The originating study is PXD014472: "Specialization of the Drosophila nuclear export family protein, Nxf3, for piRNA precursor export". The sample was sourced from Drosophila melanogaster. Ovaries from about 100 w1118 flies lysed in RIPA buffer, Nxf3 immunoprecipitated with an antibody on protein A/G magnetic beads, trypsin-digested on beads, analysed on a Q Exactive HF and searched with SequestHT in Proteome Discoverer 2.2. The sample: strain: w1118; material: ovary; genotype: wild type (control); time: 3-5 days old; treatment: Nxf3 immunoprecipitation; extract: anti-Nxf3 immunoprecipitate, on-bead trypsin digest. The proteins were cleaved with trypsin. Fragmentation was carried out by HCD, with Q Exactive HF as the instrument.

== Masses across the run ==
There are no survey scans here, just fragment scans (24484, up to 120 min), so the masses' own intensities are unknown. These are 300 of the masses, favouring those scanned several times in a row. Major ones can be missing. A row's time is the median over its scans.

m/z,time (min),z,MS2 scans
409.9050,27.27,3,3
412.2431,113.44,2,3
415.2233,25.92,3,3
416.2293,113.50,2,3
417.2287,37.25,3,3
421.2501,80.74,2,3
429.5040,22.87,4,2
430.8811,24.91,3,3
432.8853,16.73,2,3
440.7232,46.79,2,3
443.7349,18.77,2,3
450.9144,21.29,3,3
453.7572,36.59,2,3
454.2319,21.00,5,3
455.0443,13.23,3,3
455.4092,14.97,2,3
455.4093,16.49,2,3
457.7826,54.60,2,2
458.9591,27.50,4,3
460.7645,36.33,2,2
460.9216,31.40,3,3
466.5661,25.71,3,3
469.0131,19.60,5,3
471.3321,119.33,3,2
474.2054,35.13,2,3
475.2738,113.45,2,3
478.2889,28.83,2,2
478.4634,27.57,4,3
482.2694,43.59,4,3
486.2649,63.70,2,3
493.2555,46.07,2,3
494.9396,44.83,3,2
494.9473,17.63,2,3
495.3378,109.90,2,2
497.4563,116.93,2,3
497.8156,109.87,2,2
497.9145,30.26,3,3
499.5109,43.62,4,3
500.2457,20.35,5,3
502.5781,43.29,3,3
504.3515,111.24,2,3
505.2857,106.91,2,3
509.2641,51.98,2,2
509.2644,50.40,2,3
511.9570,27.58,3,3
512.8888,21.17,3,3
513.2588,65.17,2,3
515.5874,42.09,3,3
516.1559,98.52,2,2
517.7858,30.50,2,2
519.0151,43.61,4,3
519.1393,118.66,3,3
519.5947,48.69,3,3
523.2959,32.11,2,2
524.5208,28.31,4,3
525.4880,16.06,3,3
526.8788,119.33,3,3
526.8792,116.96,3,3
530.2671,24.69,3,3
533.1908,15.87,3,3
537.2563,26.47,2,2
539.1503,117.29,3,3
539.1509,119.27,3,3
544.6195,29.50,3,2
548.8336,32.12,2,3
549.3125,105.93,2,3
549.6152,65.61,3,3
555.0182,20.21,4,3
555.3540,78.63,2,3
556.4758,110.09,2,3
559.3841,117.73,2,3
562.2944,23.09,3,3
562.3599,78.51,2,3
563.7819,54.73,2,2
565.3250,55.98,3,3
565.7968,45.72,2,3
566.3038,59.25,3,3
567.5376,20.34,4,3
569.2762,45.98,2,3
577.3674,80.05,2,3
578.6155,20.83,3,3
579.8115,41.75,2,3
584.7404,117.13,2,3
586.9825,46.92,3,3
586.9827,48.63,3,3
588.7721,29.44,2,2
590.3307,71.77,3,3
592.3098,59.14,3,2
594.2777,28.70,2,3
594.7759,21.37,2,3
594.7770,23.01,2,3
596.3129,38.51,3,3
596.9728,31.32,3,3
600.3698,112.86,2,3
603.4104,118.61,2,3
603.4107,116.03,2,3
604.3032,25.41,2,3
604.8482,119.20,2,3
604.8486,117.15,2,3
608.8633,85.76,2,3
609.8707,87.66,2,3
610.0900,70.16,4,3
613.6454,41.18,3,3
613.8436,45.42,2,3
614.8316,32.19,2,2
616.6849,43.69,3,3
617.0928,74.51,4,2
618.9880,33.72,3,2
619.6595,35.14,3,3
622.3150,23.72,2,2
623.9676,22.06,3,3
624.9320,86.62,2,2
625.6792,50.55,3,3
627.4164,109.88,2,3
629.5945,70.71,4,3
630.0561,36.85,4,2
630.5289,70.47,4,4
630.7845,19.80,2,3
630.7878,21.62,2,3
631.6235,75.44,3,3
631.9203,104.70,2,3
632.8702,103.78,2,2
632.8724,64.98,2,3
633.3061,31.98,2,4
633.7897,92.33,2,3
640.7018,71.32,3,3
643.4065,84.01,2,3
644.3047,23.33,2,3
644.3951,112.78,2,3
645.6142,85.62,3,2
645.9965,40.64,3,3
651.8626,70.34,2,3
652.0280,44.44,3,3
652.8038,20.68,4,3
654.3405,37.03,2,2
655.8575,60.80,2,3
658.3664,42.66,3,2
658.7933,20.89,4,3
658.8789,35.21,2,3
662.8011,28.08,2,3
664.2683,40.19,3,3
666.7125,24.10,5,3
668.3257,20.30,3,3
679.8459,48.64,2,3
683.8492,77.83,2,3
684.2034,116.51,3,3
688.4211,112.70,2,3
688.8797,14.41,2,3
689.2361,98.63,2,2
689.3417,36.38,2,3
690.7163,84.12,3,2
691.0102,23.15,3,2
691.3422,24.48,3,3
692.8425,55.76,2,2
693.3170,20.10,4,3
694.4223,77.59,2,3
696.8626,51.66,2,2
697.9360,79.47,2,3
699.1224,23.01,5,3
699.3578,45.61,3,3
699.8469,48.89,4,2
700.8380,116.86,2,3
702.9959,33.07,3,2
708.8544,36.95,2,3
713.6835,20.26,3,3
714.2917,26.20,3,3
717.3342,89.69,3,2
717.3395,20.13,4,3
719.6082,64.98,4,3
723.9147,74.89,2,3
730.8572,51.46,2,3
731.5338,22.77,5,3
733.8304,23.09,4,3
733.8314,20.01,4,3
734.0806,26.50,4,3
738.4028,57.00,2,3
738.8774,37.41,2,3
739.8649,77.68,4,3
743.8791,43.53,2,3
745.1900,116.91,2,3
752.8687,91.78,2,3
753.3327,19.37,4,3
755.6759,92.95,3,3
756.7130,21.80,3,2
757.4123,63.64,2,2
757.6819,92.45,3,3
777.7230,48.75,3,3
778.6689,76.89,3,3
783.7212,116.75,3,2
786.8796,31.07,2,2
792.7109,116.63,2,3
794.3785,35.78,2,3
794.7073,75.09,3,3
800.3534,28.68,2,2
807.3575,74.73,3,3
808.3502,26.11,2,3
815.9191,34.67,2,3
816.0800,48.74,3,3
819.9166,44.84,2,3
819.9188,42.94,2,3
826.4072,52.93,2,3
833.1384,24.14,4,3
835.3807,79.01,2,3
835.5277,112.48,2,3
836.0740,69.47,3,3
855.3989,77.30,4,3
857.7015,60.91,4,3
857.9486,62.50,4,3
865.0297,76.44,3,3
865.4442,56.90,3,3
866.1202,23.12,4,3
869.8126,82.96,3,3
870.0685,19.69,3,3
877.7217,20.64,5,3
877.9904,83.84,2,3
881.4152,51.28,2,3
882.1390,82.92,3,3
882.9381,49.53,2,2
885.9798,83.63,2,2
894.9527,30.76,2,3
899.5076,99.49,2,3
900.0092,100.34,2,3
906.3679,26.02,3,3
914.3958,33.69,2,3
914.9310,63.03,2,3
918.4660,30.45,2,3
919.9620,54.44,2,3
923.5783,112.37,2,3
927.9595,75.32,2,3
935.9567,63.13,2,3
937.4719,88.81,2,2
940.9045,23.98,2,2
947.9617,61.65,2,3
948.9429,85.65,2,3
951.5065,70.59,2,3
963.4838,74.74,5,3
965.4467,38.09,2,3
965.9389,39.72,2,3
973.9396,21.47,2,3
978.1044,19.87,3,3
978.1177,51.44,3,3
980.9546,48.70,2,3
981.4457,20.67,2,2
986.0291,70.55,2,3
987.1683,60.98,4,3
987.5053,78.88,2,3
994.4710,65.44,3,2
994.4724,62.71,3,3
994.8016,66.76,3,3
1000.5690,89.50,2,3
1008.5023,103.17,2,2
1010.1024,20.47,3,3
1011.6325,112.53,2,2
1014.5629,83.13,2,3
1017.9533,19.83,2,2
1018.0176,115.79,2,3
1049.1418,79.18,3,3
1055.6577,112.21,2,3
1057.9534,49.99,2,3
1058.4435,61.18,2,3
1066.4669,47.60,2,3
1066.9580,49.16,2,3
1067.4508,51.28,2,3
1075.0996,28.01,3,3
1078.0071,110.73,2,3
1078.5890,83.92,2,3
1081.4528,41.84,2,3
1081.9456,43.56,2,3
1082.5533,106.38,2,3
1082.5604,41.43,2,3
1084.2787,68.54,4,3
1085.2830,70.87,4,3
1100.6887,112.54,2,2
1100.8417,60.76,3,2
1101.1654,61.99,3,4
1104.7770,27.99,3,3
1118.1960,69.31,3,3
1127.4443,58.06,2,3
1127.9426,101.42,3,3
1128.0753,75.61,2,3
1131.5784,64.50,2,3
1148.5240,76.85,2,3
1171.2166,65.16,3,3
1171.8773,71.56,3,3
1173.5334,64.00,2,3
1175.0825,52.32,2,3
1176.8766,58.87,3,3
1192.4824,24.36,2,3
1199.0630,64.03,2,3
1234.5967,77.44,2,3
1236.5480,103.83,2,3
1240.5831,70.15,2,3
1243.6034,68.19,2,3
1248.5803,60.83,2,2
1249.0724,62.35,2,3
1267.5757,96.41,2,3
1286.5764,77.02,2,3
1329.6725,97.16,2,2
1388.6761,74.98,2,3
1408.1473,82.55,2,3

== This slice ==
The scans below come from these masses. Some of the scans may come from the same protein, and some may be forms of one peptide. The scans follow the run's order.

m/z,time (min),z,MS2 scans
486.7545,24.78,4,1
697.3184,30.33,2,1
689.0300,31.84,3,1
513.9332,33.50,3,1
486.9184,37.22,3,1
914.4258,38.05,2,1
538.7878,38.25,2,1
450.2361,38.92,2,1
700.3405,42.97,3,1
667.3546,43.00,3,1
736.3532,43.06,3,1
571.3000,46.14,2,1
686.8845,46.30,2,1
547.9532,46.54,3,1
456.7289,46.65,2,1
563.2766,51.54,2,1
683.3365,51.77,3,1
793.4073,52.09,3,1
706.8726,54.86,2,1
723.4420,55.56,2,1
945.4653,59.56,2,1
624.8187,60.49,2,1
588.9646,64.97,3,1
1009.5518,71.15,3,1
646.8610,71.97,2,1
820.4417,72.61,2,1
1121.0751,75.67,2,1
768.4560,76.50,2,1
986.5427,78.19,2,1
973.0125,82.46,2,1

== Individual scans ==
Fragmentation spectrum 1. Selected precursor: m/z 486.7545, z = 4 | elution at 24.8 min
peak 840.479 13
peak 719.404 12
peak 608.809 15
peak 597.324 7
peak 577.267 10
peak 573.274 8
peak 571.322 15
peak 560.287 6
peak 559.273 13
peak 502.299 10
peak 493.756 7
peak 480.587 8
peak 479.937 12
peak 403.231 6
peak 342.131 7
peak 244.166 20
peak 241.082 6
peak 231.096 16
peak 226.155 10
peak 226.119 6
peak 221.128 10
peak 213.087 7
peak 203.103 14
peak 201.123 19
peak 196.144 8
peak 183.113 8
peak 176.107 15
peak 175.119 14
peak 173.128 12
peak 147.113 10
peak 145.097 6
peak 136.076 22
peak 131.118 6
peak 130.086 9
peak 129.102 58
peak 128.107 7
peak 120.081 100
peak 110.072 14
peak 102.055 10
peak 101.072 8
Potential peptides:
#1 FTEEPEDKKPLEEKPK 90%
Interpreted peaks:
y1+: 147.113
y2+: 244.166
y7+: 840.479
y12++: 719.404
y12+++: 479.937
y1-H2O+: 129.102
y1-NH3+: 130.086
y2-H2O+: 226.155
a2+: 221.128
int. PED: 342.131
int. PLEEK: 597.324
immonium E: 102.055
immonium F: 120.081

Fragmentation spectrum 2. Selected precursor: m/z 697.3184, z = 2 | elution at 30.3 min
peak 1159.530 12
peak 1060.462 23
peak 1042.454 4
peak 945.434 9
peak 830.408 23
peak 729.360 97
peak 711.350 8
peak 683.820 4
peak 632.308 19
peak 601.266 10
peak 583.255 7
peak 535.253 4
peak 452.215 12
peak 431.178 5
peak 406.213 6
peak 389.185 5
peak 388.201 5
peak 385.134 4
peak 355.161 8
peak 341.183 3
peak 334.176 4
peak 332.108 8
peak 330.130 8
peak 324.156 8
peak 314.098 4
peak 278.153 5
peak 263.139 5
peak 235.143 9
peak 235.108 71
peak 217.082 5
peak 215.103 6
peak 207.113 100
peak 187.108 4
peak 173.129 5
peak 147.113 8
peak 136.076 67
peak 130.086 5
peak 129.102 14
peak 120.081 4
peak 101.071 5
Potential peptides:
#1 AYVDDTPPEQMK 99%
Interpreted peaks:
y1+: 147.113
y2+: 278.153
y3+: 406.213
y4+: 535.253
y5+: 632.308
y6+: 729.360
y7+: 830.408
y8+: 945.434
y9+: 1060.462
y10+: 1159.530
b2+: 235.108
b3+: 334.176
y1-H2O+: 129.102
y1-NH3+: 130.086
y3-H2O+: 388.201
y3-NH3+: 389.185
y6-H2O+: 711.350
y9-H2O+: 1042.454
a2+: 207.113
int. VD-CO: 187.108
int. VD: 215.103
int. DT: 217.082
int. YV-CO: 235.143
int. YV: 263.139
int. DDT-H2O: 314.098
int. PPE: 324.156
int. VDD: 330.130
int. DDT: 332.108
int. PEQ: 355.161
int. VDDT: 431.178
int. PPEQ: 452.215
int. PPEQM: 583.255
immonium Q: 101.071
immonium Y: 136.076

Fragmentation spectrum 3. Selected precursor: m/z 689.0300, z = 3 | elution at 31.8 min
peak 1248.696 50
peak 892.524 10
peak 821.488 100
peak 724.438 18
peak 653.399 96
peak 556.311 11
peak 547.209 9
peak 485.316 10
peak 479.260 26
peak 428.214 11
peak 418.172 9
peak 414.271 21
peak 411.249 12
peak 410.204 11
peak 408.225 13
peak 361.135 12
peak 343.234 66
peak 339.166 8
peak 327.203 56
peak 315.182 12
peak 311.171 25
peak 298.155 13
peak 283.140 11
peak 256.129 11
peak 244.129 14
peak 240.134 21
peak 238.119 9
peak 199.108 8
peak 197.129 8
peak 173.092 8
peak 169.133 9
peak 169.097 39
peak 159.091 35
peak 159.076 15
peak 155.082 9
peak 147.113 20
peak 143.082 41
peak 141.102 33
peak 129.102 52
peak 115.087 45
Potential peptides:
#1 AATGSDWKPGTTAPAPAAAPVK 99%
Interpreted peaks:
y1+: 147.113
y3+: 343.234
y4+: 414.271
y7+: 653.399
y7++: 327.203
y8+: 724.438
y9+: 821.488
y9++: 411.249
y10+: 892.524
y14+: 1248.696
b2+: 143.082
b3+: 244.129
y1-H2O+: 129.102
b4-H2O+: 283.140
a2+: 115.087
int. AP-CO: 141.102
int. PG: 155.082
int. TG: 159.076
int. AP: 169.097
int. PV-CO: 169.133
int. AT: 173.092
int. PV: 197.129
int. PGT-H2O: 238.119
int. APA: 240.134
int. PGT: 256.129
int. APAA: 311.171
int. WK: 315.182
int. TGSD: 361.135
int. PAPAA: 408.225
int. PGTTA: 428.214
int. PAPAAA: 479.260
immonium W: 159.091

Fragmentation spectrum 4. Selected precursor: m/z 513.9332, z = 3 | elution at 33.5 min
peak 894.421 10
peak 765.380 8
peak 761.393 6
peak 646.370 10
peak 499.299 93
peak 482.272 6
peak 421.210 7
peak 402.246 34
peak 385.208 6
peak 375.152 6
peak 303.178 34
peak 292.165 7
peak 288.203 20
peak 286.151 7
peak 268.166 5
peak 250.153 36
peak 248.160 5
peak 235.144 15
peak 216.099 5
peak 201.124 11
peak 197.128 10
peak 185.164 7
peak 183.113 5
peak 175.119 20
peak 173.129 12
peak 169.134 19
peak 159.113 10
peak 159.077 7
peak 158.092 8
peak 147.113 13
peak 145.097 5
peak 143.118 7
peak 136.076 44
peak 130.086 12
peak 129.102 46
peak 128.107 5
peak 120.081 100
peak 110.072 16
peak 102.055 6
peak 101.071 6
Potential peptides:
#1 YKEVTGTDFPVAGR 98%
Interpreted peaks:
y1+: 175.119
y3+: 303.178
y4+: 402.246
y5+: 499.299
y5++: 250.153
y6+: 646.370
y7+: 761.393
b2+: 292.165
b3+: 421.210
b8+: 894.421
y1-NH3+: 158.092
y3-NH3+: 286.151
y5-NH3+: 482.272
int. TG: 159.077
int. PV-CO: 169.134
int. VT-CO: 173.129
int. VT-H2O: 183.113
int. PV: 197.128
int. VT: 201.124
int. PVA: 268.166
int. TGTD: 375.152
immonium E: 102.055
immonium F: 120.081
immonium Y: 136.076

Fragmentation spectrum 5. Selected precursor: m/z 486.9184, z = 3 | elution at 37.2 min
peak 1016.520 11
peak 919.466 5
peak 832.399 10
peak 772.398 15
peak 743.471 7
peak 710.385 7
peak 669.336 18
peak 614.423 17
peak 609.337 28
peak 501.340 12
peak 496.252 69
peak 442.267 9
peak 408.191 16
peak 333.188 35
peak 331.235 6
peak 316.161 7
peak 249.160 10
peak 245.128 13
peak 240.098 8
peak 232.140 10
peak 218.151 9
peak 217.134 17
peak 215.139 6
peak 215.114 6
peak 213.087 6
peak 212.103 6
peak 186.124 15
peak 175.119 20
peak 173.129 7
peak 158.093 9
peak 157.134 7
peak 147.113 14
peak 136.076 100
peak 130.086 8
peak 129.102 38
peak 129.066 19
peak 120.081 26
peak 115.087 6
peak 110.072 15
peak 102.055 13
Potential peptides:
#1 EQGKPFYLYTGR 99%
Interpreted peaks:
y1+: 175.119
y2+: 232.140
y3+: 333.188
y4+: 496.252
y5+: 609.337
y6+: 772.398
y7+: 919.466
y8+: 1016.520
y1-NH3+: 158.093
y2-NH3+: 215.114
y3-NH3+: 316.161
b2-H2O+: 240.098
b6-H2O+: 669.336
b7-H2O+: 832.399
a1+: 102.055
int. GK: 186.124
int. PF-CO: 217.134
int. PF: 245.128
int. PFY: 408.191
immonium F: 120.081
immonium Y: 136.076

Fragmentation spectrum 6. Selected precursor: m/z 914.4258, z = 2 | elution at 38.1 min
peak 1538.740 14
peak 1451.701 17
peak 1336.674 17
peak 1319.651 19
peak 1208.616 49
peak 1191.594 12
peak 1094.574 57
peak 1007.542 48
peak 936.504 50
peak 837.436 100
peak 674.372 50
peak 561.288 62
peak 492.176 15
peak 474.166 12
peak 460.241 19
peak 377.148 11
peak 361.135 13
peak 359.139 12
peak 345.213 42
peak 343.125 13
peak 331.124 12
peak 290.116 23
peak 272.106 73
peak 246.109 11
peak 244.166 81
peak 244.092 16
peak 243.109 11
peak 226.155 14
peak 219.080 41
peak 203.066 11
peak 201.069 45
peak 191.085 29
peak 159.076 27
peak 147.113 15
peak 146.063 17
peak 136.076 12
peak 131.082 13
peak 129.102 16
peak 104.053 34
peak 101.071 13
Potential peptides:
#1 MSASDQNSAVYLTDTPK 99%
Interpreted peaks:
y1+: 147.113
y2+: 244.166
y3+: 345.213
y4+: 460.241
y5+: 561.288
y6+: 674.372
y7+: 837.436
y8+: 936.504
y9+: 1007.542
y10+: 1094.574
y11+: 1208.616
y12+: 1336.674
y13+: 1451.701
y14+: 1538.740
b2+: 219.080
b3+: 290.116
b4+: 377.148
b5+: 492.176
y1-H2O+: 129.102
y2-H2O+: 226.155
y11-NH3+: 1191.594
y12-NH3+: 1319.651
b2-H2O+: 201.069
b3-H2O+: 272.106
b4-H2O+: 359.139
b5-H2O+: 474.166
a2+: 191.085
int. SA-CO: 131.082
int. SA: 159.076
int. SD: 203.066
int. QN: 243.109
int. DQ: 244.092
int. SAS: 246.109
int. SDQ: 331.124
int. SASD: 361.135
immonium Q: 101.071
immonium M: 104.053
immonium Y: 136.076

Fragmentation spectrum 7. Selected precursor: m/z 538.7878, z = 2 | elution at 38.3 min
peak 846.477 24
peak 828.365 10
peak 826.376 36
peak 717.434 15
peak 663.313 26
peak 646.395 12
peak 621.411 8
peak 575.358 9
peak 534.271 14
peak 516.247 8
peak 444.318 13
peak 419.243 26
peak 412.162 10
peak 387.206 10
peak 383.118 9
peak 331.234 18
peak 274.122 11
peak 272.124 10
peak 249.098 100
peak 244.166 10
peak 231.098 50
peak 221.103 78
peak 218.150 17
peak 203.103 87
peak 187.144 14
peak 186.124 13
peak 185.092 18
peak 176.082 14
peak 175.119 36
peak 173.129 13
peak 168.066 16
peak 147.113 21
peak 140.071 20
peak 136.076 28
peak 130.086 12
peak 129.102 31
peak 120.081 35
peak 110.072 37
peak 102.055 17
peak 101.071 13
Potential peptides:
#1 TEEAAMLLAK 99%
Interpreted peaks:
y1+: 147.113
y2+: 218.150
y3+: 331.234
y4+: 444.318
y5+: 575.358
y6+: 646.395
y7+: 717.434
y8+: 846.477
b2+: 231.098
y1-H2O+: 129.102
y1-NH3+: 130.086
a2+: 203.103
int. EAA: 272.124
int. AAM: 274.122
int. AAML: 387.206
immonium E: 102.055

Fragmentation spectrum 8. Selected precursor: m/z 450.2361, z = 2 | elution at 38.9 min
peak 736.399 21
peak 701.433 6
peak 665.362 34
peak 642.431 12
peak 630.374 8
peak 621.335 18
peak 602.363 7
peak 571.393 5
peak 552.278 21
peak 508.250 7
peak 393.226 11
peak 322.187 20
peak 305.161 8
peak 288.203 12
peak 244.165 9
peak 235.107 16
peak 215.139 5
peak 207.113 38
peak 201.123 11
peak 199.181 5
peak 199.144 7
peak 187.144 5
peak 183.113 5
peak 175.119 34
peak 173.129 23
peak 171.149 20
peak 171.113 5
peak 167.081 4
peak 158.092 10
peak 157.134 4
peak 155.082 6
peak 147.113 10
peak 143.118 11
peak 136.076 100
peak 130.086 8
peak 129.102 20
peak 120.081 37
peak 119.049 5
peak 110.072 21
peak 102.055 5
Potential peptides:
#1 YALTEFR 99%
Interpreted peaks:
y1+: 175.119
y2+: 322.187
y4+: 552.278
y5+: 665.362
y6+: 736.399
b2+: 235.107
y1-NH3+: 158.092
y2-NH3+: 305.161
a2+: 207.113
int. LT-CO: 187.144
int. LT: 215.139
immonium E: 102.055
immonium F: 120.081
immonium Y: 136.076

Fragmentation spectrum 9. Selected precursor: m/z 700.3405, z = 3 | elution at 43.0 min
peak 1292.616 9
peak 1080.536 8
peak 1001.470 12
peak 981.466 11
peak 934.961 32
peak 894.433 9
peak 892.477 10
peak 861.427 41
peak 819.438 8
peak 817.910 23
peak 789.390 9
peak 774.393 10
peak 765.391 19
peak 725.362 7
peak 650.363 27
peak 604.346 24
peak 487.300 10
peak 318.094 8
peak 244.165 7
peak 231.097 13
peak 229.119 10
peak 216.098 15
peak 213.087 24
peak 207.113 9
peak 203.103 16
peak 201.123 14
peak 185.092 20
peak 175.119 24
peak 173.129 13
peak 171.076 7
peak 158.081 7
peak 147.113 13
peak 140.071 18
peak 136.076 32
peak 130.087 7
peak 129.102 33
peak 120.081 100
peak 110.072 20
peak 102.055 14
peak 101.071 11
Potential peptides:
#1 ETFSSVRPDVSEDYNVVR 99%
Interpreted peaks:
y1+: 175.119
y4+: 487.300
y5+: 650.363
y6+: 765.391
y7+: 894.433
y8+: 981.466
y9+: 1080.536
y11+: 1292.616
y13++: 774.393
y14++: 817.910
y15++: 861.427
y16++: 934.961
b2+: 231.097
b2-H2O+: 213.087
b7-H2O+: 789.390
b9-H2O+: 1001.470
a1+: 102.055
a2+: 203.103
immonium F: 120.081
immonium Y: 136.076

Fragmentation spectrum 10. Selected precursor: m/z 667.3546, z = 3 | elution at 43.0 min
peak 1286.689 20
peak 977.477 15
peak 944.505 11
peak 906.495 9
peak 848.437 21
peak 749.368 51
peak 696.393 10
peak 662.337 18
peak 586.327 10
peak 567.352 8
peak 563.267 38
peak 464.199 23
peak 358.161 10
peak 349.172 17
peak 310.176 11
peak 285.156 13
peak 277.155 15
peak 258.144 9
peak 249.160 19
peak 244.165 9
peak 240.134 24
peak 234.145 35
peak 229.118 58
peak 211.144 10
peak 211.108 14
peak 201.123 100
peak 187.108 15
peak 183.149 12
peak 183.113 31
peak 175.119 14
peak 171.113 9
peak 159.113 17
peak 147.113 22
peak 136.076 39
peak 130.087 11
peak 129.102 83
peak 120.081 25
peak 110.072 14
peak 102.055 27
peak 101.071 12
Potential peptides:
#1 EVVEEKPIVEVSVVDDSK 99%
Interpreted peaks:
y1+: 147.113
y2+: 234.145
y3+: 349.172
y4+: 464.199
y5+: 563.267
y6+: 662.337
y7+: 749.368
y8+: 848.437
y9+: 977.477
y12+: 1286.689
b2+: 229.118
y1-H2O+: 129.102
y1-NH3+: 130.087
b2-H2O+: 211.108
b3-H2O+: 310.176
b8-H2O+: 906.495
a1+: 102.055
a2+: 201.123
int. VS-CO: 159.113
int. PI-CO: 183.149
int. VS: 187.108
int. PI: 211.144
int. EK-H2O: 240.134
int. EK: 258.144
int. VEE: 358.161

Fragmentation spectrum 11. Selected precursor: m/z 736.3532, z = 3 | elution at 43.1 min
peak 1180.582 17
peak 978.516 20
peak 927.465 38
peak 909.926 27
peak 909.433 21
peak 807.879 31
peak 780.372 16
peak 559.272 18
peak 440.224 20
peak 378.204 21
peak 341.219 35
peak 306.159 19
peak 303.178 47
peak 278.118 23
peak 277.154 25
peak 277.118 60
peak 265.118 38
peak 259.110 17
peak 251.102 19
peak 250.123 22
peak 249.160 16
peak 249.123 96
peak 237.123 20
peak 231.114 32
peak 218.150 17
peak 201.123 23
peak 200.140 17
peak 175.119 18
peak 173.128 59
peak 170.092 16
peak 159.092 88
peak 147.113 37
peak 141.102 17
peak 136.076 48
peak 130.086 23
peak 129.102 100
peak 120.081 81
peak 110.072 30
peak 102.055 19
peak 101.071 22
Potential peptides:
#1 EFLWQEGHTAFADKEEAAK 90%
Interpreted peaks:
y1+: 147.113
y2+: 218.150
y11+: 1180.582
y16++: 909.433
b2+: 277.118
y1-H2O+: 129.102
y1-NH3+: 130.086
y2-H2O+: 200.140
y2-NH3+: 201.123
y15-NH3++: 807.879
b2-H2O+: 259.110
a1+: 102.055
a2+: 249.123
immonium Q: 101.071
immonium H: 110.072
immonium F: 120.081
immonium W: 159.092
y16++ M+1: 909.926

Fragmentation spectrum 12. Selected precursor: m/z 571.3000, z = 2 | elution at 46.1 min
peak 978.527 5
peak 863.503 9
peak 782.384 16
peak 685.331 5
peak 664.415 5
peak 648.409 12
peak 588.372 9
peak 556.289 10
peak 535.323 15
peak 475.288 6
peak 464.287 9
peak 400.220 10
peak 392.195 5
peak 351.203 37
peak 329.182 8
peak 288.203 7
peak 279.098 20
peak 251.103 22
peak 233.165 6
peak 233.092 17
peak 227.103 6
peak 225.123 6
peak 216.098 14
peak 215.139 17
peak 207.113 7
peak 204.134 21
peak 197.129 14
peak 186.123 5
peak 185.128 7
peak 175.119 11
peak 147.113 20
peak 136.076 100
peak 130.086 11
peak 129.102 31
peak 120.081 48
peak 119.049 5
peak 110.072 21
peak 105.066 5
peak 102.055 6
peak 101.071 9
Potential peptides:
#1 YDSQIAIFGK 99%
Interpreted peaks:
y1+: 147.113
y2+: 204.134
y3+: 351.203
y4+: 464.287
y5+: 535.323
y6+: 648.409
y8+: 863.503
y9+: 978.527
b2+: 279.098
y1-H2O+: 129.102
y1-NH3+: 130.086
y2-H2O+: 186.123
a2+: 251.103
int. IA: 185.128
int. SQ: 216.098
int. SQI: 329.182
int. SQIA: 400.220
immonium Q: 101.071
immonium F: 120.081
immonium Y: 136.076

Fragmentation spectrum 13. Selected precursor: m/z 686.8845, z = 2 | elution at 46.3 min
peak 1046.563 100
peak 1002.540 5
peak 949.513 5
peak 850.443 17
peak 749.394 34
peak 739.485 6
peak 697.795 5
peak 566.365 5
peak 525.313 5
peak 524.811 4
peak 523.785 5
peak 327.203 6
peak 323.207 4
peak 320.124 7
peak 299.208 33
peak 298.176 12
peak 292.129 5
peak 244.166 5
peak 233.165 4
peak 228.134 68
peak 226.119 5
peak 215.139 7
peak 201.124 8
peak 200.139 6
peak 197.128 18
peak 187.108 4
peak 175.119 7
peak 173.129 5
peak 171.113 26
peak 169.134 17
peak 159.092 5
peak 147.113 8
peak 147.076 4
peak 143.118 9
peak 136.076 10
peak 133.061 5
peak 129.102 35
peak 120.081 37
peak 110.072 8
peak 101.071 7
Potential peptides:
#1 VAGVPVTPGSYLGR 99%
Interpreted peaks:
y1+: 175.119
y7+: 749.394
y8+: 850.443
y9+: 949.513
y10+: 1046.563
y10++: 523.785
b2+: 171.113
b3+: 228.134
b4+: 327.203
a2+: 143.118
a3+: 200.139
a4+: 299.208
int. VP-CO: 169.134
int. VT-CO: 173.129
int. VP: 197.128
int. VT: 201.124
int. PVT: 298.176
immonium Y: 136.076

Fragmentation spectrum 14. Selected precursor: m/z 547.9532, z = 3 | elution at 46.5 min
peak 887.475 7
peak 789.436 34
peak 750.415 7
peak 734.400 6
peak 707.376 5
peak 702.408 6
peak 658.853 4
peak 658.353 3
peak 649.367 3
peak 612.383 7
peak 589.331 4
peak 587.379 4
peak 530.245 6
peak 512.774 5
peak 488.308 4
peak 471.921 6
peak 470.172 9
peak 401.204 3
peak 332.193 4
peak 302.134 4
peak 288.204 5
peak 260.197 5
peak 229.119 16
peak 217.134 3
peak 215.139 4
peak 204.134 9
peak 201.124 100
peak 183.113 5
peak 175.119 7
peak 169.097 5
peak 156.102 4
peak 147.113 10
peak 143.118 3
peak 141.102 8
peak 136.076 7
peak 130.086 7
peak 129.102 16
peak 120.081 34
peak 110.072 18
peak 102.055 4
Potential peptides:
#1 DLEFIHHTGFIGGAK 99%
Interpreted peaks:
y1+: 147.113
y4+: 332.193
y7+: 649.367
y8+: 750.415
y9+: 887.475
y10++: 512.774
b2+: 229.119
y1-H2O+: 129.102
y1-NH3+: 130.086
a2+: 201.124
immonium E: 102.055
immonium H: 110.072
immonium F: 120.081

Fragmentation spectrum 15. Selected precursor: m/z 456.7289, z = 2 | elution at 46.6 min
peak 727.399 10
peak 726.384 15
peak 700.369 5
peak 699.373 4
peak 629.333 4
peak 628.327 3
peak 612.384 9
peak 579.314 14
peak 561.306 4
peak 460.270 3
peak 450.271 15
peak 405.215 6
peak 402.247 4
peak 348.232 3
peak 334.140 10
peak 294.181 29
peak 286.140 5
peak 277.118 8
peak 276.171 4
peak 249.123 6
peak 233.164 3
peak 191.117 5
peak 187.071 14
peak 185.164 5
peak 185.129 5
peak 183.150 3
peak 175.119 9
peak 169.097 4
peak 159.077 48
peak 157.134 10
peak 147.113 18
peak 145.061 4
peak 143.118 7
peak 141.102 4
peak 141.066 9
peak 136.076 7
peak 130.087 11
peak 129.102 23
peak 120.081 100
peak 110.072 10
Potential peptides:
#1 DAFEGVFK 99%
Interpreted peaks:
y1+: 147.113
y2+: 294.181
y4+: 450.271
y5+: 579.314
y6+: 726.384
b2+: 187.071
b3+: 334.140
y1-H2O+: 129.102
y1-NH3+: 130.087
y2-H2O+: 276.171
y5-H2O+: 561.306
a2+: 159.077
int. FE-CO: 249.123
int. FE: 277.118
int. EGV: 286.140
immonium F: 120.081

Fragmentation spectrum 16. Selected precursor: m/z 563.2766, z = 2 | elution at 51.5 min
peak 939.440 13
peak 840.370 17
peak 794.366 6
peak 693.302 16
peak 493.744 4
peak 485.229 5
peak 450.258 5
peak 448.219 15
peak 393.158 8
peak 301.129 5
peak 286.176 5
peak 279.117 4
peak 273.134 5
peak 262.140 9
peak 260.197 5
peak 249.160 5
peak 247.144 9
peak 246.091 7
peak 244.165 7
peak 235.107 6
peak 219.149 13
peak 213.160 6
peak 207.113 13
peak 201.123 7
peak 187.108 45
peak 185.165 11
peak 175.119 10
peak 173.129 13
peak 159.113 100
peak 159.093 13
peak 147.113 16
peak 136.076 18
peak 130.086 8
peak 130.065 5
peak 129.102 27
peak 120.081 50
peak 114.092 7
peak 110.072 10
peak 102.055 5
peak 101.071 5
Potential peptides:
#1 SVVFMNWDK 99%
Interpreted peaks:
y1+: 147.113
y2+: 262.140
y3+: 448.219
y5+: 693.302
y6+: 840.370
y7+: 939.440
b2+: 187.108
b3+: 286.176
y1-H2O+: 129.102
y1-NH3+: 130.086
a2+: 159.113
int. VF-CO: 219.149
int. MN: 246.091
int. VF: 247.144
int. NW-CO: 273.134
int. FM: 279.117
int. NW: 301.129
int. FMN: 393.158
immonium F: 120.081
immonium W: 159.093

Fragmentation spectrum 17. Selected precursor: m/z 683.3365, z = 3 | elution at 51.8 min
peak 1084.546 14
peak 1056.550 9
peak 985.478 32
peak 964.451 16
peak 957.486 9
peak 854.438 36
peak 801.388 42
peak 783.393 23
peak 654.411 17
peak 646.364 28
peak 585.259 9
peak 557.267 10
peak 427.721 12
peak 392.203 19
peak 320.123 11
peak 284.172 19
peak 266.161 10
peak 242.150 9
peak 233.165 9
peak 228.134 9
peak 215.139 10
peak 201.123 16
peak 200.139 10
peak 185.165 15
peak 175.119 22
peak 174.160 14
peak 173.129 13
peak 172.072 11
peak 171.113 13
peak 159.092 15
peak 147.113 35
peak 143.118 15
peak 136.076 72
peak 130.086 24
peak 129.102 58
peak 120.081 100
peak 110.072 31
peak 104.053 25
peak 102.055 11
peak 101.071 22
Potential peptides:
#1 RDEPSVVAMVYPFTGDHK 99%
Interpreted peaks:
y1+: 147.113
y2+: 284.172
y5+: 557.267
y7+: 801.388
y8+: 964.451
b5+: 585.259
b7+: 783.393
b7++: 392.203
b8+: 854.438
b8++: 427.721
b9+: 985.478
b10+: 1084.546
y1-H2O+: 129.102
y1-NH3+: 130.086
y2-H2O+: 266.161
a9+: 957.486
a10+: 1056.550
int. VA-CO: 143.118
int. VA: 171.113
immonium E: 102.055
immonium M: 104.053
immonium H: 110.072
immonium F: 120.081
immonium Y: 136.076

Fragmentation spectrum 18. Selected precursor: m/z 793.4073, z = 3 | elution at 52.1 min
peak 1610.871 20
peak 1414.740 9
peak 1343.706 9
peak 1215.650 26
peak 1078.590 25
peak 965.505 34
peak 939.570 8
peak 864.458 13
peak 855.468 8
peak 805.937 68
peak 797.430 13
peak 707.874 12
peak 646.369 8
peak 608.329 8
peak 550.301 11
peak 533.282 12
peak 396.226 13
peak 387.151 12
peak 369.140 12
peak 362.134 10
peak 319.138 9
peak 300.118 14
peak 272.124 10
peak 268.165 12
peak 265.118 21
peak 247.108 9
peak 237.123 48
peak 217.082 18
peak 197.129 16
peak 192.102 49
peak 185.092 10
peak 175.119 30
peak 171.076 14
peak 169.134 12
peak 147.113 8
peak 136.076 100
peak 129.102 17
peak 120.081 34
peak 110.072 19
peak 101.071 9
Potential peptides:
#1 YTDTTSVPVAQHLTNTVFIDR 99%
Interpreted peaks:
y1+: 175.119
y4+: 550.301
y7+: 864.458
y8+: 965.505
y9+: 1078.590
y10+: 1215.650
y10++: 608.329
y11+: 1343.706
y12+: 1414.740
y12++: 707.874
y14+: 1610.871
y14++: 805.937
y15++: 855.468
b2+: 265.118
y14-NH3++: 797.430
b2-H2O+: 247.108
b3-H2O+: 362.134
a2+: 237.123
int. VP-CO: 169.134
int. VP: 197.129
int. TD: 217.082
int. PVA: 268.165
int. PVAQ: 396.226
int. PVAQH: 533.282
int. PVAQHL: 646.369
immonium Q: 101.071
immonium H: 110.072
immonium F: 120.081
immonium Y: 136.076

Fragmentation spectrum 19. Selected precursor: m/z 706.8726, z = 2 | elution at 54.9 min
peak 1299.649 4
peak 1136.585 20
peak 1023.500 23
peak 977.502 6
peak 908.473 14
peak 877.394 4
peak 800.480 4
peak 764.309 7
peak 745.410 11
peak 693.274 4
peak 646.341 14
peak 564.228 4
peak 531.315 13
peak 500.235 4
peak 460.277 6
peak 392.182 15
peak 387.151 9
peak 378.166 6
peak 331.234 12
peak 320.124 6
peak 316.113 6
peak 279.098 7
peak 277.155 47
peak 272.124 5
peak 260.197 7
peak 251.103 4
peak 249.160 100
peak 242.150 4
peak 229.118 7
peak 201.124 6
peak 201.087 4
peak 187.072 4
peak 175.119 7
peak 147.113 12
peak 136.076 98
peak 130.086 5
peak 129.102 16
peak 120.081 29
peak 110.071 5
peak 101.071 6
Potential peptides:
#1 IYIDYVDAEALK 99%
Interpreted peaks:
y1+: 147.113
y2+: 260.197
y3+: 331.234
y4+: 460.277
y5+: 531.315
y6+: 646.341
y7+: 745.410
y8+: 908.473
y9+: 1023.500
y10+: 1136.585
y11+: 1299.649
b2+: 277.155
y1-H2O+: 129.102
y1-NH3+: 130.086
a2+: 249.160
int. DA: 187.072
int. AE: 201.087
int. ID-CO: 201.124
int. ID: 229.118
int. DY-CO: 251.103
int. AEA: 272.124
int. DY: 279.098
int. DAE: 316.113
int. DYV: 378.166
int. DAEA: 387.151
int. YID: 392.182
immonium Y: 136.076

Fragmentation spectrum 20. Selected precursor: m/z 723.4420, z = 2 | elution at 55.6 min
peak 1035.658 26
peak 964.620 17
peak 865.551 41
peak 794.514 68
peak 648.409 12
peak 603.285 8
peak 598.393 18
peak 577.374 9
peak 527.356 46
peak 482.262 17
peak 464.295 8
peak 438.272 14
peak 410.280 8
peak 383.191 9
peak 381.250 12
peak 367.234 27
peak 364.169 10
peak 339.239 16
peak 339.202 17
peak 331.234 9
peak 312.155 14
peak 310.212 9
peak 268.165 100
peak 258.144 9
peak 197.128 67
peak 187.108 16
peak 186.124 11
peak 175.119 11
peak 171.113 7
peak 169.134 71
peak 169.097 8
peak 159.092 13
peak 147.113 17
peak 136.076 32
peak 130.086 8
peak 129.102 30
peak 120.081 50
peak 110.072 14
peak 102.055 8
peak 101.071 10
Potential peptides:
#1 DVPVAVAPVAPVLAK 99%
Interpreted peaks:
y1+: 147.113
y3+: 331.234
y5+: 527.356
y6+: 598.393
y8+: 794.514
y9+: 865.551
y10+: 964.620
y11+: 1035.658
b3+: 312.155
b5+: 482.262
y1-H2O+: 129.102
y1-NH3+: 130.086
a2+: 187.108
int. PVA: 268.165
int. PVL: 310.212
int. AVAP: 339.202
int. VPVA: 367.234
int. APVL: 381.250
int. PVAVA: 438.272
int. PVAPVL: 577.374

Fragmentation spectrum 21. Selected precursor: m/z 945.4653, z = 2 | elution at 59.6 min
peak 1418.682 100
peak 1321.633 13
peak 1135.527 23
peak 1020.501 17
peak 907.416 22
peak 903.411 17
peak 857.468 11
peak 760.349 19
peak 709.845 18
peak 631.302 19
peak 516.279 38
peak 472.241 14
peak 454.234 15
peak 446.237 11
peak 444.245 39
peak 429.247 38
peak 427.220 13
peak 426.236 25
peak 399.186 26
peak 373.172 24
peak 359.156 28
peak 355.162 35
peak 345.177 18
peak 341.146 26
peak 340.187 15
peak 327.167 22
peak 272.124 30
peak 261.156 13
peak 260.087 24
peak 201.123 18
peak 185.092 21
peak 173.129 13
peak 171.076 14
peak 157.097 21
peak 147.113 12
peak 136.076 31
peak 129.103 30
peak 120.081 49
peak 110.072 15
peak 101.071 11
Potential peptides:
#1 VGDSLPSVDLFEDSPANK 99%
Interpreted peaks:
y1+: 147.113
y2+: 261.156
y4+: 429.247
y5+: 516.279
y6+: 631.302
y7+: 760.349
y8+: 907.416
y9+: 1020.501
y10+: 1135.527
y12+: 1321.633
y13+: 1418.682
y13++: 709.845
b2+: 157.097
b3+: 272.124
b4+: 359.156
b5+: 472.241
b4-H2O+: 341.146
b5-H2O+: 454.234
a2+: 129.103
a5+: 444.245
int. SL-CO: 173.129
int. PS: 185.092
int. SL: 201.123
int. GDS: 260.087
int. GDSL: 373.172
int. PSVD: 399.186
immonium F: 120.081

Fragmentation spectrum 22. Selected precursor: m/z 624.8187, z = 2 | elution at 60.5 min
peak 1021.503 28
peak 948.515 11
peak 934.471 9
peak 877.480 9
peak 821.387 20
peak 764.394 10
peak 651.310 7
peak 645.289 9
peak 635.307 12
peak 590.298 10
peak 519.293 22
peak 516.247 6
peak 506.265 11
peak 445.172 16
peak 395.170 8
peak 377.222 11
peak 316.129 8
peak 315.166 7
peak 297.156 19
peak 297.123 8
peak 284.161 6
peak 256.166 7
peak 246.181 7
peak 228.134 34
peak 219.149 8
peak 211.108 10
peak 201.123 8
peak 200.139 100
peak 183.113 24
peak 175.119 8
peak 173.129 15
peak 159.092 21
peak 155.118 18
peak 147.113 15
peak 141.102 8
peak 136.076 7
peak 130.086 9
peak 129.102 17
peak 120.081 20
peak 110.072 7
Potential peptides:
#1 NLSLWEEMVK 99%
Interpreted peaks:
y1+: 147.113
y2+: 246.181
y3+: 377.222
y4+: 506.265
y5+: 635.307
y6+: 821.387
y7+: 934.471
y8+: 1021.503
b2+: 228.134
b3+: 315.166
y1-H2O+: 129.102
y1-NH3+: 130.086
b2-NH3+: 211.108
b3-H2O+: 297.156
a2+: 200.139
int. LS-CO: 173.129
int. LS-H2O: 183.113
int. LS: 201.123
int. WE: 316.129
int. WEE: 445.172
int. SLWE: 516.247
immonium W: 159.092

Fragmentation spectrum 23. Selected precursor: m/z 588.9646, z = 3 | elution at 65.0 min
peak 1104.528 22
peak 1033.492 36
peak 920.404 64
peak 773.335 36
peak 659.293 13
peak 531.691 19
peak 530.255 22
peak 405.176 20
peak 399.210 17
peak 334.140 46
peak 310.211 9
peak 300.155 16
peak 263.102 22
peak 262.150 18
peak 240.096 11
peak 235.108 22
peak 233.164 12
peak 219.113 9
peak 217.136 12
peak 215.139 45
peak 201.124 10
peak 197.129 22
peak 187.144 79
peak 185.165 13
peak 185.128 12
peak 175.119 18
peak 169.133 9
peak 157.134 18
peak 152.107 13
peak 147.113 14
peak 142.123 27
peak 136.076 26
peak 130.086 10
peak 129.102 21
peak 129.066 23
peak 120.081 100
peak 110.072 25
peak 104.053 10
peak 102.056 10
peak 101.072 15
Potential peptides:
#1 LTIADFALFNEMHSR 99%
Interpreted peaks:
y1+: 175.119
y2+: 262.150
y3+: 399.210
y4+: 530.255
y5+: 659.293
y6+: 773.335
y7+: 920.404
y8+: 1033.492
y9+: 1104.528
b2+: 215.139
b2-H2O+: 197.129
b3-H2O+: 310.211
a2+: 187.144
int. IA-CO: 157.134
int. IA: 185.128
int. FA: 219.113
int. DF-CO: 235.108
int. DF: 263.102
int. IAD: 300.155
int. ADF: 334.140
int. ADFA: 405.176
immonium E: 102.056
immonium M: 104.053
immonium H: 110.072
immonium F: 120.081

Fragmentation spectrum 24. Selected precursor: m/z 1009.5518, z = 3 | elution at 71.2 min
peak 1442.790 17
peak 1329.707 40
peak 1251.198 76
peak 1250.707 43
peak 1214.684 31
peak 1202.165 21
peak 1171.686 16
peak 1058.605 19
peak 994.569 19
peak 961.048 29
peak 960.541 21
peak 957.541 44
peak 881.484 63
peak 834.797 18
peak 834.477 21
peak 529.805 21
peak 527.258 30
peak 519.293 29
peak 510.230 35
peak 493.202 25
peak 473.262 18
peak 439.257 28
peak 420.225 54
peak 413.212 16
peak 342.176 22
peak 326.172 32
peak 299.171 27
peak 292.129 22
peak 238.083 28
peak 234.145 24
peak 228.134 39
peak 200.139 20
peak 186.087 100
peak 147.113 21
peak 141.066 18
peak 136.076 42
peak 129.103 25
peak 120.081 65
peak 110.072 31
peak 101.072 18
Potential peptides:
#1 ANLNNPPISGLATAHLIN[+0.9840]GTVPVEIVWSK 90%
Interpreted peaks:
y1+: 147.113
y2+: 234.145
y3+: 420.225
y4+: 519.293
y8+: 957.541
y11+: 1214.684
y12+: 1329.707
y13+: 1442.790
y23++: 1202.165
b2+: 186.087
b3+: 299.171
b4+: 413.212
b5+: 527.258
y1-H2O+: 129.103
b5-NH3+: 510.230
int. NL-CO: 200.139
int. NL: 228.134
int. PVE: 326.172
int. NLN: 342.176
int. PVEI: 439.257
immonium H: 110.072

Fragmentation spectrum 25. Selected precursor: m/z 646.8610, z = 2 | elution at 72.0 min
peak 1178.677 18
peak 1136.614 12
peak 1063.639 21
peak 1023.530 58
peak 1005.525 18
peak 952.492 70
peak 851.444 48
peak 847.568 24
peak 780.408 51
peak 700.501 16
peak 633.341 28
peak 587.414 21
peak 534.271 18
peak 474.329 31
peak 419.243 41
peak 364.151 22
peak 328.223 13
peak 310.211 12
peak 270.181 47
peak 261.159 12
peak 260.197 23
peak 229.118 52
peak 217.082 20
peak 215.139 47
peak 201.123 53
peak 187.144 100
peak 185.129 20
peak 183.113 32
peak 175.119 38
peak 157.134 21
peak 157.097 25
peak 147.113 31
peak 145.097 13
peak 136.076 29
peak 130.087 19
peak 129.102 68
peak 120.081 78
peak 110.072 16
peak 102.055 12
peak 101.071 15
Potential peptides:
#1 GVIATAFVDMLR 99%
Interpreted peaks:
y1+: 175.119
y3+: 419.243
y4+: 534.271
y5+: 633.341
y6+: 780.408
y7+: 851.444
y8+: 952.492
y9+: 1023.530
y10+: 1136.614
b2+: 157.097
b3+: 270.181
a2+: 129.102
int. IA-CO: 157.134
int. IA: 185.129
immonium F: 120.081

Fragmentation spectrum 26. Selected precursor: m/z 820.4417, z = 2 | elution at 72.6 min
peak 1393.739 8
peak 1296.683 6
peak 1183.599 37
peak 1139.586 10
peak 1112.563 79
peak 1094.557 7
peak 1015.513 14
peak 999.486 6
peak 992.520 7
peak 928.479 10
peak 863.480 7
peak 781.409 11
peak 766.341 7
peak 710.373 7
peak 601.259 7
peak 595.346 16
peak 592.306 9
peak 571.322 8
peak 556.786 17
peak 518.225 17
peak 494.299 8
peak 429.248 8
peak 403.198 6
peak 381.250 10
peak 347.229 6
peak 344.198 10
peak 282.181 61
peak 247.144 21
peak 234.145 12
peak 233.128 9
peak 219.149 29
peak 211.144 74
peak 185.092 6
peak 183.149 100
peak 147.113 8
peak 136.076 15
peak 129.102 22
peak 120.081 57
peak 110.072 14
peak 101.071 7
Potential peptides:
#1 VFPIAPSFADTFLSK 99%
Interpreted peaks:
y1+: 147.113
y2+: 234.145
y3+: 347.229
y4+: 494.299
y5+: 595.346
y6+: 710.373
y7+: 781.409
y8+: 928.479
y9+: 1015.513
y10+: 1112.563
y10++: 556.786
y11+: 1183.599
y11++: 592.306
y12+: 1296.683
y13+: 1393.739
b2+: 247.144
b3+: 344.198
y1-H2O+: 129.102
y10-H2O+: 1094.557
a2+: 219.149
int. PI-CO: 183.149
int. PS: 185.092
int. PI: 211.144
int. PIA: 282.181
int. APSF: 403.198
int. FPIA: 429.248
int. PSFAD: 518.225
immonium F: 120.081

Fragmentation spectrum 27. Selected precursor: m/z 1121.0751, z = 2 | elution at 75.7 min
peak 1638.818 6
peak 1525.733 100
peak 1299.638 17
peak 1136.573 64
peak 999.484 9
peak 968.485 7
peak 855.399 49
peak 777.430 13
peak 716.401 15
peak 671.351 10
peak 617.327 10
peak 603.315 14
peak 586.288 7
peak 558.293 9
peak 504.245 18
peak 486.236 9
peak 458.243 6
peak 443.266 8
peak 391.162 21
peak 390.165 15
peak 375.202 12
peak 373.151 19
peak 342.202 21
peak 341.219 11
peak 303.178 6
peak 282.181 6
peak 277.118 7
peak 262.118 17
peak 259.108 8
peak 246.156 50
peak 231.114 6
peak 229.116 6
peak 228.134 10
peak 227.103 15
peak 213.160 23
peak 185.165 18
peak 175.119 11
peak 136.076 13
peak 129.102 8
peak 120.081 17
Potential peptides:
#1 LVEFNLPEYPALPSFYDAR 90%
Interpreted peaks:
y1+: 175.119
y2+: 246.156
y7+: 855.399
y8+: 968.485
y10+: 1136.573
y11+: 1299.638
y13+: 1525.733
y14+: 1638.818
b2+: 213.160
b3+: 342.202
b5+: 603.315
b6+: 716.401
b5-NH3+: 586.288
a2+: 185.165
int. PE: 227.103
int. NL: 228.134
int. EF-H2O: 259.108
int. FN: 262.118
int. EF: 277.118
int. PAL: 282.181
int. EFN-H2O: 373.151
int. FNL: 375.202
int. PEY: 390.165
int. EFN: 391.162
int. EFNL: 504.245
immonium F: 120.081
immonium Y: 136.076

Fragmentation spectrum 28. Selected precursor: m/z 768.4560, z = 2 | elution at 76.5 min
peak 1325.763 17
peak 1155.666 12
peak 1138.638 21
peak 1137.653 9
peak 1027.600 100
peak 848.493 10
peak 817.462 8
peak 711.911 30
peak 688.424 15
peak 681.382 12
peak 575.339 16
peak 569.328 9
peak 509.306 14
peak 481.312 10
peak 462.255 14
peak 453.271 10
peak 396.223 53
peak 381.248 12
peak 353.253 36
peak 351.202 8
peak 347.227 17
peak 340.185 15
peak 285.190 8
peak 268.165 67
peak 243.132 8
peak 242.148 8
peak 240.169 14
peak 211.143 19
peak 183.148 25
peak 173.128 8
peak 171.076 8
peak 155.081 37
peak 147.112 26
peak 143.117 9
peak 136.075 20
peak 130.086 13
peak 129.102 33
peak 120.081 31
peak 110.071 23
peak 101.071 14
Potential peptides:
#1 LPGIQPLEILDSIK 99%
Interpreted peaks:
y1+: 147.112
y3+: 347.227
y4+: 462.255
y5+: 575.339
y6+: 688.424
y7+: 817.462
y9+: 1027.600
y10+: 1155.666
y12+: 1325.763
y13++: 711.911
b2+: 211.143
b3+: 268.165
b4+: 381.248
b5+: 509.306
y1-H2O+: 129.102
y1-NH3+: 130.086
y10-H2O+: 1137.653
y10-NH3+: 1138.638
y10-H2O++: 569.328
a2+: 183.148
a3+: 240.169
a4+: 353.253
a5+: 481.312
int. PG: 155.081
int. IQ: 242.148
int. LE: 243.132
int. PLE: 340.185
int. PGIQ: 396.223
int. PLEI: 453.271
int. PLEILD: 681.382
immonium Q: 101.071

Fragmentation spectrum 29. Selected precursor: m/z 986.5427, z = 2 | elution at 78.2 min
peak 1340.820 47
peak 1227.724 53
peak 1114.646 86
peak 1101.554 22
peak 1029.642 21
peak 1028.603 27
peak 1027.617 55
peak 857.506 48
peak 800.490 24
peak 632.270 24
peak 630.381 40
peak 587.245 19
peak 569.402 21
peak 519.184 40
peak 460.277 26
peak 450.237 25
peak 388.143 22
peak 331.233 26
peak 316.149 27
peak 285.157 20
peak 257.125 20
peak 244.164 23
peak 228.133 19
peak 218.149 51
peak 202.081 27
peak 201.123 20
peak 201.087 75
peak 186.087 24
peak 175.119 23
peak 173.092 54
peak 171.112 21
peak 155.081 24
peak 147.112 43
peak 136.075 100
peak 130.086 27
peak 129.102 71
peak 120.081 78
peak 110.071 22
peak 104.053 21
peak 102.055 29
Potential peptides:
#1 MANSDILLSGLGGLGLEIAK 99%
Interpreted peaks:
y1+: 147.112
y2+: 218.149
y3+: 331.233
y4+: 460.277
y6+: 630.381
y8+: 800.490
y9+: 857.506
y11+: 1027.617
y12+: 1114.646
y13+: 1227.724
y14+: 1340.820
b5+: 519.184
b6+: 632.270
y1-H2O+: 129.102
y1-NH3+: 130.086
y2-NH3+: 201.123
int. GL: 171.112
int. AN: 186.087
int. NS: 202.081
int. GLG: 228.133
int. GLGG: 285.157
int. SDI: 316.149
int. ANSD: 388.143
immonium E: 102.055
immonium M: 104.053

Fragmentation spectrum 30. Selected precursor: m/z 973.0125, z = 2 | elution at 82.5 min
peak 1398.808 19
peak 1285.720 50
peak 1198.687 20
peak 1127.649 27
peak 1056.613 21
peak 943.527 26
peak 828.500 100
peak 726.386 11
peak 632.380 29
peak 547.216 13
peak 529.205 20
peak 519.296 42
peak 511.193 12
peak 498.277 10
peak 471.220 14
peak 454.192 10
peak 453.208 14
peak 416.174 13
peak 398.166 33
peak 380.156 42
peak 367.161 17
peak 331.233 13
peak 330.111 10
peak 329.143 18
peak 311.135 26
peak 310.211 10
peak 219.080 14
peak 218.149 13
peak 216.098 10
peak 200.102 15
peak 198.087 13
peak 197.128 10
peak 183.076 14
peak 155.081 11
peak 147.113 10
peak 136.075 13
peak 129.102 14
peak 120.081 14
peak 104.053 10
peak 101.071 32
Potential peptides:
#1 EAQSMISAAIDPVIGMLAK 99%
Interpreted peaks:
y1+: 147.113
y2+: 218.149
y3+: 331.233
y5+: 519.296
y6+: 632.380
y8+: 828.500
y9+: 943.527
y10+: 1056.613
y11+: 1127.649
y12+: 1198.687
y13+: 1285.720
y14+: 1398.808
b3+: 329.143
b4+: 416.174
b5+: 547.216
y1-H2O+: 129.102
b2-H2O+: 183.076
b3-H2O+: 311.135
b4-H2O+: 398.166
b5-H2O+: 529.205
int. PV: 197.128
int. QS-H2O: 198.087
int. AQ: 200.102
int. QS: 216.098
int. SM: 219.080
int. PVI: 310.211
int. PVIGM: 498.277
immonium Q: 101.071
immonium M: 104.053

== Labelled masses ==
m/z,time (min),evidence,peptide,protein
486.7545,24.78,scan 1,FTEEPEDKKPLEEKPK,Msp300
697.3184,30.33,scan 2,AYVDDTPPEQMK,GluProRS
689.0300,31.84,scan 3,AATGSDWKPGTTAPAPAAAPVK,GluProRS
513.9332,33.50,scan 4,YKEVTGTDFPVAGR,GluProRS
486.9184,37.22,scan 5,EQGKPFYLYTGR,TrpRS
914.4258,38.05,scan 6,MSASDQNSAVYLTDTPK,TrpRS
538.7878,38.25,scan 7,TEEAAMLLAK,LD44814p (Q8MQQ5)
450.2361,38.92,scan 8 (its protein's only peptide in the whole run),YALTEFR,Prp31 (rests on one peptide)
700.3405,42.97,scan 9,ETFSSVRPDVSEDYNVVR,LD44814p (Q8MQQ5)
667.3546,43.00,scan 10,EVVEEKPIVEVSVVDDSK,Msp300
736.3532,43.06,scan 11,EFLWQEGHTAFADKEEAAK,GluProRS
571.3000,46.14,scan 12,YDSQIAIFGK,Uba1
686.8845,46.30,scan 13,VAGVPVTPGSYLGR,LD44814p (Q8MQQ5)
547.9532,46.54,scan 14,DLEFIHHTGFIGGAK,LD44814p (Q8MQQ5)
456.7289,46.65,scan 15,DAFEGVFK,Uba1
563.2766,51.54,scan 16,SVVFMNWDK,GluProRS
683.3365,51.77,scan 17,RDEPSVVAMVYPFTGDHK,ATP-citrate synthase (Q6AWP8)
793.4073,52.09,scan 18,YTDTTSVPVAQHLTNTVFIDR,Srp54
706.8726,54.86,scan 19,IYIDYVDAEALK,GluProRS
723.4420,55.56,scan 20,DVPVAVAPVAPVLAK,Cpr64Ad
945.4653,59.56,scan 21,VGDSLPSVDLFEDSPANK,Prx5
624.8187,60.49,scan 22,NLSLWEEMVK,GluProRS
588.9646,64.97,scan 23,LTIADFALFNEMHSR,GluProRS
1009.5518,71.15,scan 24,ANLNNPPISGLATAHLIN[+0.9840]GTVPVEIVWSK,GluProRS
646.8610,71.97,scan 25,GVIATAFVDMLR,ATP-citrate synthase (Q6AWP8)
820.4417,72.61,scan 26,VFPIAPSFADTFLSK,-
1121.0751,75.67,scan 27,LVEFNLPEYPALPSFYDAR,Srp54
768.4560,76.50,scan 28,LPGIQPLEILDSIK,Uba1
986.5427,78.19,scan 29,MANSDILLSGLGGLGLEIAK,Uba1
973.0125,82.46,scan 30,EAQSMISAAIDPVIGMLAK,Srp54

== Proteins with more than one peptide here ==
- Scans 1 and 10: 2 peptides of Muscle-specific protein 300 kDa, isoform G (Msp300, M9MRJ4). These scans cover residues 3293-3310 and 5439-5454 of its 13540 residues.
- Scans 2, 3, 4, 11, 16, 19, 22, 23 and 24: 9 peptides of Bifunctional glutamate/proline--tRNA ligase (GluProRS, P28668). These scans cover residues 7-35, 116-130, 295-306, 325-334, 489-497, 556-567, 934-955, 1160-1173 and 1367-1385 of its 1714 residues.
- Scans 5 and 6: 2 peptides of Tryptophan--tRNA ligase, cytoplasmic (TrpRS, Q0KI98). These scans cover residues 112-123 and 310-326 of its 430 residues.
- Scans 7, 9, 13 and 14: 4 peptides of LD44814p (CG11980, Q8MQQ5). These scans cover residues 97-114, 291-304 and 327-351 of its 360 residues.
- Scans 12, 15, 28 and 29: 4 peptides of E1 ubiquitin-activating enzyme (Uba1, Q8T0L3). These scans cover residues 215-234, 587-596, 785-792 and 814-827 of its 1191 residues.
- Scans 17 and 25: 2 peptides of ATP-citrate synthase (Q6AWP8). These scans cover residues 533-550 and 1039-1050 of its 1112 residues.
- Scans 18, 27 and 30: 3 peptides of Splicing factor SRp54 (Srp54, O61646). These scans cover residues 59-79, 139-157 and 263-281 of its 513 residues.